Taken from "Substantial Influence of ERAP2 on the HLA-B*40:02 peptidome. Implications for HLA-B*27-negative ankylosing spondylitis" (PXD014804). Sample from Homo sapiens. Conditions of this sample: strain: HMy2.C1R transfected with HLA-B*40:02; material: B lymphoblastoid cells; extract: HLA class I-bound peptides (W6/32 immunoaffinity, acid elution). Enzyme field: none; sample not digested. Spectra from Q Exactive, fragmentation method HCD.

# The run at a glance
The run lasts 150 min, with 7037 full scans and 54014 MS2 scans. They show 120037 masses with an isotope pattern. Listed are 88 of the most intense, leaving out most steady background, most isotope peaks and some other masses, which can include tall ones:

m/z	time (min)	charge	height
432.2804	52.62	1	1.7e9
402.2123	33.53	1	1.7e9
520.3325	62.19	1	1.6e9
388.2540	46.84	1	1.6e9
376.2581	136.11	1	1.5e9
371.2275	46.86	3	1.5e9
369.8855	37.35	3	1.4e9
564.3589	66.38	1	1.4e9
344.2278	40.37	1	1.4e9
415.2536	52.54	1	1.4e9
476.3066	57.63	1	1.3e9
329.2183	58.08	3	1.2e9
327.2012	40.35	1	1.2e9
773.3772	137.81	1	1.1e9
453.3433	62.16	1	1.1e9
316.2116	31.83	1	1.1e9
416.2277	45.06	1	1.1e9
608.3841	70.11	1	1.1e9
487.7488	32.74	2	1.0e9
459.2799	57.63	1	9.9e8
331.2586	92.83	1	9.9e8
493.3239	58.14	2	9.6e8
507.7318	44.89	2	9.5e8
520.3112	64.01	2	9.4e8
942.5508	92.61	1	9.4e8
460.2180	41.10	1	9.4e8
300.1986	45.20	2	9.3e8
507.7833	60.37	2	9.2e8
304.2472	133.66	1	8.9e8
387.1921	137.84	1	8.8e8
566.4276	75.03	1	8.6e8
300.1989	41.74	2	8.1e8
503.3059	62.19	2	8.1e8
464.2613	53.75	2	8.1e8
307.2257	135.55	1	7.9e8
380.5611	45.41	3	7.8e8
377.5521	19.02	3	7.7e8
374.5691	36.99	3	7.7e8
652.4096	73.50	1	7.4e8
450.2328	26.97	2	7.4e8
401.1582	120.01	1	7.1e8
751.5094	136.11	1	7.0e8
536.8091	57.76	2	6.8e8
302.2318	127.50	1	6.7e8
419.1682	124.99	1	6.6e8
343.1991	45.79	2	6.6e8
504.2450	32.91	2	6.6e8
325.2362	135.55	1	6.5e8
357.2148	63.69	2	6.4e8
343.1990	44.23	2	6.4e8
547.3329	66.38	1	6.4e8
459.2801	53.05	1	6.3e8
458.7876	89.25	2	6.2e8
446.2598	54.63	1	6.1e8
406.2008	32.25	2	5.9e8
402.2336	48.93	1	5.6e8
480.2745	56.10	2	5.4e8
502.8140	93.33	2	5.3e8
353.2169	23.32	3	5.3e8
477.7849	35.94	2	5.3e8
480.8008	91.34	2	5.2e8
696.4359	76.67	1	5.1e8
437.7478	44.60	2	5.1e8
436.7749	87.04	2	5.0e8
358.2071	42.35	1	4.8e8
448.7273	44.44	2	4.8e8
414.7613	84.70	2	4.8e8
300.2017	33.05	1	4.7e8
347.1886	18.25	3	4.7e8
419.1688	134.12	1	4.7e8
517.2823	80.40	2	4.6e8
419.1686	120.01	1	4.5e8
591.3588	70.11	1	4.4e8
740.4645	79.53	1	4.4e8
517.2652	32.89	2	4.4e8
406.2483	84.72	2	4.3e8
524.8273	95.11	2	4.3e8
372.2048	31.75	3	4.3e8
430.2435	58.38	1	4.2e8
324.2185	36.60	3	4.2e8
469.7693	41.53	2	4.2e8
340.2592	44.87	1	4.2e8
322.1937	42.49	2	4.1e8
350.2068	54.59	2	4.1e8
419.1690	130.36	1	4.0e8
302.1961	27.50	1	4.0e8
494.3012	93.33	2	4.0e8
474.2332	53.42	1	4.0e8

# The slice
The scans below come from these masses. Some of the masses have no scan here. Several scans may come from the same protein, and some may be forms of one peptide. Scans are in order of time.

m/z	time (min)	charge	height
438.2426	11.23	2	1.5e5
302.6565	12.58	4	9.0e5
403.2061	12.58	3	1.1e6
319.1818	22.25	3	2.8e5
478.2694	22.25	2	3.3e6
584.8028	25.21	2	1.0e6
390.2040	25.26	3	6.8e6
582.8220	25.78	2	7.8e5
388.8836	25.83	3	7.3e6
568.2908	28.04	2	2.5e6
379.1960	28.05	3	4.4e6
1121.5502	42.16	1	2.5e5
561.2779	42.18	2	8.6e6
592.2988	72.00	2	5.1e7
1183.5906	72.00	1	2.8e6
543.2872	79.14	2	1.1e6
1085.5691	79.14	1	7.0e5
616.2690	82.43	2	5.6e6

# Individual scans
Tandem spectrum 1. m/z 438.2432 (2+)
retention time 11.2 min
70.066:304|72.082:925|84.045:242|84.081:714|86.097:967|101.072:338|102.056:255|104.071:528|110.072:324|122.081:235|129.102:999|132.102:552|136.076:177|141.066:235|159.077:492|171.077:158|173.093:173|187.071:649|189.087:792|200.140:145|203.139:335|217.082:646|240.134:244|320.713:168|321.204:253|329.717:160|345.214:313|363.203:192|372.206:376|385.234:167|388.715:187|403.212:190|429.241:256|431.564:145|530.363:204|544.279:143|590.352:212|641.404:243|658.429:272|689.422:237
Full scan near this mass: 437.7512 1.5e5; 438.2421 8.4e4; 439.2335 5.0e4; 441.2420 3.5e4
Rank 1: GEVEKKSV
Probability: 0.80
Close rivals: anything else (prob. 0.20)
Fragment matches: imm. V (72.082), imm. K-NH3 (84.081), b2+ (187.071), a2+ (159.077), y6++ (345.214), parent-H2O++ (429.241), imm. E (102.056), imm. E-H2O (84.045), y6+ (689.422), y5+ (590.352)

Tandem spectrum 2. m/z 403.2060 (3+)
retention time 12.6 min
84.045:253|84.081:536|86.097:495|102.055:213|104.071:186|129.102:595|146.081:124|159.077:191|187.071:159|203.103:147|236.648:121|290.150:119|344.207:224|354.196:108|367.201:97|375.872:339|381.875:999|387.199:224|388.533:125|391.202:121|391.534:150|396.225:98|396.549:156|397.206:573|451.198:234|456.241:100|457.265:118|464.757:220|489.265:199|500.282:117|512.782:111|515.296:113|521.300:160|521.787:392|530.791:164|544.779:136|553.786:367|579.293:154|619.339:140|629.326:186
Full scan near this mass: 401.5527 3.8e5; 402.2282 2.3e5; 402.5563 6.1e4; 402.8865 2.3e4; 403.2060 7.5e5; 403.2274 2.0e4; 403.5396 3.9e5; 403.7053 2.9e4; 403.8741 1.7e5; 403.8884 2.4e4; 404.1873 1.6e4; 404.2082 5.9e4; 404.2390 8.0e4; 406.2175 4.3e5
Rank 1: TERIEKERM[Oxidation]
Probability: 0.90
Fragment matches: parent-CH4SO+++ (381.875), parent-H2O+++ (397.206), imm. K-NH3 (84.081), imm. L/I (86.097), b8++ (521.787), y8++ (553.786), imm. E-H2O (84.045), y3+ (451.198), b3+ (387.199), imm. E (102.055), y7++ (489.265), b5+ (629.326), y4+ (579.293), a2+ (203.103), y8-H2O++ (544.779), y4++ (290.150), y7-CH4SO++ (457.265), b4+ (500.282), y4-CH4SO+ (515.296), b8-H2O++ (512.782)

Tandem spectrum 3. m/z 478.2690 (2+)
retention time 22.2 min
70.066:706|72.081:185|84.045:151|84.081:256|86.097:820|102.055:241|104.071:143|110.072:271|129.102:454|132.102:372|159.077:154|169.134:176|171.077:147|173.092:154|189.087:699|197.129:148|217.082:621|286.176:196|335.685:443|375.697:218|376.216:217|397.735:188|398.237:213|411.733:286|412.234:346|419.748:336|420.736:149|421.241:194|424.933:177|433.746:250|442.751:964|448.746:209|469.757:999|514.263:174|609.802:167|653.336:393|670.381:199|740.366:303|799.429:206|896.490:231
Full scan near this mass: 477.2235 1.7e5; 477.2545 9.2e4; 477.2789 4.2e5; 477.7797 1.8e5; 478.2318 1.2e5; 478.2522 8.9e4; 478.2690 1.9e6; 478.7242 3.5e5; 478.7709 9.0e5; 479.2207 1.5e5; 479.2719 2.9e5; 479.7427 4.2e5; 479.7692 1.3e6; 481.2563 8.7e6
Rank 1: REVERPVA
Probability: 0.99
Fragment matches: parent-NH3++ (469.757), imm. P (70.066), b5++ (335.685), b5-NH3+ (653.336), b7++ (433.746), imm. E (102.055), b6-NH3++ (375.697), y7+ (799.429), y6+ (670.381), y3+ (286.176), imm. V (72.081), b4+ (514.263), imm. E-H2O (84.045)

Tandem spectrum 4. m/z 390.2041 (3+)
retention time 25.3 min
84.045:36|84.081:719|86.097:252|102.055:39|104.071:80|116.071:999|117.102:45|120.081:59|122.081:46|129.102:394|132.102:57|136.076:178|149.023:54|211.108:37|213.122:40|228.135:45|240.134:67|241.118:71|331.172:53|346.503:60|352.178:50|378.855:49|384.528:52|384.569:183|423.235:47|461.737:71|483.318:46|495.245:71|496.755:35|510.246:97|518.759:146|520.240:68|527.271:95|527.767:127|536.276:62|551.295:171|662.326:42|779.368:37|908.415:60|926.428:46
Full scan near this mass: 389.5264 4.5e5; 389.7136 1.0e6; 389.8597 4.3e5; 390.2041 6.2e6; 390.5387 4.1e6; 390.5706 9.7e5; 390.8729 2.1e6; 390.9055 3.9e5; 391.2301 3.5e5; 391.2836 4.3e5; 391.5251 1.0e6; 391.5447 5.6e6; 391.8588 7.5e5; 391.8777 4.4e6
Rank 1: KEFDKKYNP
Probability: 0.90
Fragment matches: y1+ (116.071), imm. K-NH3 (84.081), imm. Y (136.076), b8-NH3++ (518.759), b8++ (527.271), b7-NH3++ (461.737), b2-NH3+ (241.118), b4+ (520.240), b2-H2O+ (240.134), imm. F (120.081), parent-NH3+++ (384.528), imm. E (102.055), imm. E-H2O (84.045)

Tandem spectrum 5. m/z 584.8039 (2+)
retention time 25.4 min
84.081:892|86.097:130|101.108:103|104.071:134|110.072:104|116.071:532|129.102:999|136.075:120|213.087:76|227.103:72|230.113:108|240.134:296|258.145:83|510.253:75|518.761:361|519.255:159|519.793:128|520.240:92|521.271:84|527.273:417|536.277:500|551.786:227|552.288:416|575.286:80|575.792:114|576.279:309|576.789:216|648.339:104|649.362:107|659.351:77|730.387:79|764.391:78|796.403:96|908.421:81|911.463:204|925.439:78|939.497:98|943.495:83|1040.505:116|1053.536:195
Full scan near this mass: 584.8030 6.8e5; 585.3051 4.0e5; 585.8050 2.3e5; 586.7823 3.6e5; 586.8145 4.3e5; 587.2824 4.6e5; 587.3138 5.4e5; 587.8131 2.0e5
The same neutral mass as scan 4, at another charge and at about the same time. Shared peaks include that scan's b4+, b8++ and y1+.
Rank 1: KEFDKKYNP
Probability: 0.99
Fragment matches: imm. K-NH3 (84.081), y1+ (116.071), b8++ (527.273), b8-NH3++ (518.761), b2-H2O+ (240.134), y7+ (911.463), b8+ (1053.536), imm. Y (136.075), y8+ (1040.505), parent-H2O++ (575.792), y2+ (230.113), y5+ (649.362), b5+ (648.339), a1+ (101.108), b7+ (939.497), b4+ (520.240), y4+ (521.271), b2+ (258.145), y6+ (764.391), y2-NH3+ (213.087)

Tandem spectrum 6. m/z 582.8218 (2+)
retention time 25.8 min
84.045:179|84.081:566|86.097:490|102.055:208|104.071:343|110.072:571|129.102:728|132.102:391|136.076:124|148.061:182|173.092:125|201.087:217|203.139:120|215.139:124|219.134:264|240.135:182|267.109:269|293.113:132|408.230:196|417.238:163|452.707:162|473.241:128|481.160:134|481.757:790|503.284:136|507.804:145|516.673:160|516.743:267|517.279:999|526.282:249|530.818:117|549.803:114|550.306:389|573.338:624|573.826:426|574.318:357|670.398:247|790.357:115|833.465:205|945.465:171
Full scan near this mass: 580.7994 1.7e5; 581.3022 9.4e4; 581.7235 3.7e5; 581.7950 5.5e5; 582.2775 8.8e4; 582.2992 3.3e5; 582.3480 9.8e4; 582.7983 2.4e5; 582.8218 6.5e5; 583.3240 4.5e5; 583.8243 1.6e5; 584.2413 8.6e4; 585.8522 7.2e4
Rank 1: REKQKYEAL
Probability: 0.98
Fragment matches: b8++ (517.279), b7++ (481.757), imm. K-NH3 (84.081), imm. L/I (86.097), y1+ (132.102), b5+ (670.398), internal-EA (201.087), imm. E (102.055), b6+ (833.465), b6-H2O++ (408.230), imm. E-H2O (84.045), b6++ (417.238), internal-YE (293.113), b7-NH3++ (473.241), internal-EA-CO (173.092), imm. Y (136.076), y2+ (203.139)

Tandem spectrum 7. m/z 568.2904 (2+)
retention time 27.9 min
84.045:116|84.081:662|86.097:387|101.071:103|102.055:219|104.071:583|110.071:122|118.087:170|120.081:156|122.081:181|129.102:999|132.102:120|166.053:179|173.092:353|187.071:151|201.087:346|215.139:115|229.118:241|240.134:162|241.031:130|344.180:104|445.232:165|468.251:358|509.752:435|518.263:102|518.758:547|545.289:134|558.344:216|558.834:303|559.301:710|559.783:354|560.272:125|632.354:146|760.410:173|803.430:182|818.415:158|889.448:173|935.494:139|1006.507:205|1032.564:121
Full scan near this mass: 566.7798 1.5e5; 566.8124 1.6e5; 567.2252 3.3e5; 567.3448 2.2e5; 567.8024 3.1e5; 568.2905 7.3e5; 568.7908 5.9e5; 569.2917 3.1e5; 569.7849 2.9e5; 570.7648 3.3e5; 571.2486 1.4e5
Rank 1: AEFRKQEEV
Probability: 0.95
Fragment matches: imm. K-NH3 (84.081), b8++ (509.752), y7++ (468.251), parent-NH3++ (559.783), a2+ (173.092), b2+ (201.087), y2-H2O+ (229.118), imm. E (102.055), b6+ (760.410), b7+ (889.448), y1+ (118.087), b7++ (445.232), imm. F (120.081), b5+ (632.354), y7+ (935.494), imm. E-H2O (84.045), imm. Q (101.071)

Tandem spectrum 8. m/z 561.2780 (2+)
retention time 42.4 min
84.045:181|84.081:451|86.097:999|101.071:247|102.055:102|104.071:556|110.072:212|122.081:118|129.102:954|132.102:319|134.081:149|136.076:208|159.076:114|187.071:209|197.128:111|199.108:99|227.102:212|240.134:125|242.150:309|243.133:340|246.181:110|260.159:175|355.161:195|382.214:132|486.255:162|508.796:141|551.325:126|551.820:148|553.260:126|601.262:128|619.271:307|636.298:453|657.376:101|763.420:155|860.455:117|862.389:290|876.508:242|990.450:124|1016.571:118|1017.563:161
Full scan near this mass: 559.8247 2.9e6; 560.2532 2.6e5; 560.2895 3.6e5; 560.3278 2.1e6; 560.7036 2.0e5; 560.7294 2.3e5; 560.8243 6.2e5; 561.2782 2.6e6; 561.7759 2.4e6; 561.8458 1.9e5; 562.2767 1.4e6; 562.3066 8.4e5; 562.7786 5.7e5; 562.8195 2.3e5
Rank 1: KEYTNPEQI
Probability: 0.90
Fragment matches: imm. L/I (86.097), b5+ (636.298), imm. K-NH3 (84.081), y2-NH3+ (243.133), y1+ (132.102), y2-H2O+ (242.150), b5-NH3+ (619.271), b7+ (862.389), imm. Q (101.071), imm. Y (136.076), internal-PEQ (355.161), imm. E-H2O (84.045), y2+ (260.159), y4+ (486.255), b2-H2O+ (240.134), b8+ (990.450), imm. E (102.055)

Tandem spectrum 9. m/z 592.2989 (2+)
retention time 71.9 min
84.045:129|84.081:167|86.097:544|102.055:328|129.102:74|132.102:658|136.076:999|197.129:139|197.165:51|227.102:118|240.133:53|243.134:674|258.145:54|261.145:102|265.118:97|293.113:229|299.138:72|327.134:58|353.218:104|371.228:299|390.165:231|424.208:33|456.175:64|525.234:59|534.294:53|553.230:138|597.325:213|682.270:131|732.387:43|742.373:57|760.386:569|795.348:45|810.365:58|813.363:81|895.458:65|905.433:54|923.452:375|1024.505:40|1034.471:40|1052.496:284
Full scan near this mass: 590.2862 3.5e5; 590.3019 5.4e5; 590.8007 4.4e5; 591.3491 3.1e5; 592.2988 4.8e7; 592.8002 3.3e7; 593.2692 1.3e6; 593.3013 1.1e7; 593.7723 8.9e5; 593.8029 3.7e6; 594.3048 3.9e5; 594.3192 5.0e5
Rank 1: KELPEYYEL
Probability: 0.99
Fragment matches: imm. Y (136.076), y2-H2O+ (243.134), y1+ (132.102), b6+ (760.386), imm. L/I (86.097), b7+ (923.452), imm. E (102.055), b3+ (371.228), b8+ (1052.496), internal-PEY (390.165), internal-EY (293.113), b5+ (597.325), imm. K-NH3 (84.081), internal-PEYY (553.230), internal-PEYYE (682.270), imm. E-H2O (84.045), internal-PE (227.102), b3-H2O+ (353.218), y2+ (261.145), internal-EY-CO (265.118), y6+ (813.363), internal-YY-CO (299.138), a7+ (895.458), internal-EYY (456.175), internal-YY (327.134), b6-H2O+ (742.373), b7-H2O+ (905.433), b2+ (258.145), b2-H2O+ (240.133), a8+ (1024.505), y3+ (424.208)

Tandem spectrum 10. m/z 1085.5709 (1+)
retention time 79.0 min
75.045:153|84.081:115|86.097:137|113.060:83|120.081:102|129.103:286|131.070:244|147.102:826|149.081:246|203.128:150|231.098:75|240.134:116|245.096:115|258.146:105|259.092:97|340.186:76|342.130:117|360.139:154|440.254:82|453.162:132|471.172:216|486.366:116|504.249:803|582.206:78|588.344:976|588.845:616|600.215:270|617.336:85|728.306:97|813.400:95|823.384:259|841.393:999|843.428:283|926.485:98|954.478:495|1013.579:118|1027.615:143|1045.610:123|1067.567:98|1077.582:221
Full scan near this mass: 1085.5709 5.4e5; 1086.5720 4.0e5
Rank 1: [Gln->pyro-Glu]-QETEEKILL
Probability: 0.95
Fragment matches: b7+ (841.393), b8+ (954.478), b5+ (600.215), b7-H2O+ (823.384), b4+ (471.172), internal-ETE (360.139), imm. L/I (86.097), b4-H2O+ (453.162), b3+ (342.130), y4+ (486.366), imm. K-NH3 (84.081), parent-H2O+ (1067.567), a8+ (926.485), b6+ (728.306), a7+ (813.400), b5-H2O+ (582.206)
Further peaks fit a co-eluting peptide: IEPELPM[Oxidation]QL (1+), giving b3+ (340.186), y4+ (504.249), y5+ (617.336), y7+ (843.428)

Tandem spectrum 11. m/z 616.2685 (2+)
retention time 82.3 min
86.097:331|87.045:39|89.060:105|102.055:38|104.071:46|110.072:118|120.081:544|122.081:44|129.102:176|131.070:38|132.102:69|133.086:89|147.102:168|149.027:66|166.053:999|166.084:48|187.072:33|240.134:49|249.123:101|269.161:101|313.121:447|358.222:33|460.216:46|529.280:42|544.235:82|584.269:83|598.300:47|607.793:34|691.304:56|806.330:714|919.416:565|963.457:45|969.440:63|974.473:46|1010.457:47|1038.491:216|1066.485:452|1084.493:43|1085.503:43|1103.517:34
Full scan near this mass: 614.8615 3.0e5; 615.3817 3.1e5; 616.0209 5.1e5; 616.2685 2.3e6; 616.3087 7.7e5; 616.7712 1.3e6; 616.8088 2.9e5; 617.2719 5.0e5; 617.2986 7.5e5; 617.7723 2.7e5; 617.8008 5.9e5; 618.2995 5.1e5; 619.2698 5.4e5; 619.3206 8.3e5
Rank 1: REEEFDLFM[Oxidation]
Probability: 0.99
Fragment matches: y1+ (166.053), b6+ (806.330), b7+ (919.416), imm. F (120.081), b8+ (1066.485), y2+ (313.121), imm. L/I (86.097), a8+ (1038.491), y2-CH4SO+ (249.123), parent-CH4SO++ (584.269), b4+ (544.235), b5+ (691.304), b7++ (460.216), imm. E (102.055)

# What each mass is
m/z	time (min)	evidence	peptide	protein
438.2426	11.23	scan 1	GEVEKKSV (uncertain)	CWC27, if the peptide is right
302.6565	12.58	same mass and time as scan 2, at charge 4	TERIEKERM[Oxidation]	SMARCA2
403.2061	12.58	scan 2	TERIEKERM[Oxidation]	SMARCA2
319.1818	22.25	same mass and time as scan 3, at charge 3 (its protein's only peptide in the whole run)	REVERPVA	MDC1 (rests on one peptide)
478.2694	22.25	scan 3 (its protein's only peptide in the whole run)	REVERPVA	MDC1 (rests on one peptide)
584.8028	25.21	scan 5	KEFDKKYNP	DYNLL1 (or a close relative)
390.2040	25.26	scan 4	KEFDKKYNP	DYNLL1 (or a close relative)
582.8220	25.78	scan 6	REKQKYEAL	CWC27
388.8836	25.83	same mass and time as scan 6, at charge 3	REKQKYEAL	CWC27
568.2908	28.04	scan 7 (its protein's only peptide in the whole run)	AEFRKQEEV	DICER1 (rests on one peptide)
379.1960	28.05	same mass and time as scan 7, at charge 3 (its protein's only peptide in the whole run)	AEFRKQEEV	DICER1 (rests on one peptide)
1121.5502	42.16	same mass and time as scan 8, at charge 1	KEYTNPEQI	CHD1
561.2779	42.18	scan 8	KEYTNPEQI	CHD1
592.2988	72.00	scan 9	KELPEYYEL	SMARCA2 (or a close relative)
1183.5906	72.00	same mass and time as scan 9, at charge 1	KELPEYYEL	SMARCA2 (or a close relative)
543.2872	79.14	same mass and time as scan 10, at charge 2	[Gln->pyro-Glu]-QETEEKILL	SMARCA2
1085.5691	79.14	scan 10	[Gln->pyro-Glu]-QETEEKILL	SMARCA2
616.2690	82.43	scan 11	REEEFDLFM[Oxidation]	SMARCA2

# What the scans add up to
- Scans 2, 9, 10 and 11: 4 peptides of SWI/SNF-related matrix-associated actin-dependent regulator of chromatin subfamily A member 2 (SMARCA2, P51531). These scans cover residues 495-503, 654-662, 1246-1254 and 1434-1442 of its 1590 residues. 1 of the peptides could also come from a close relative.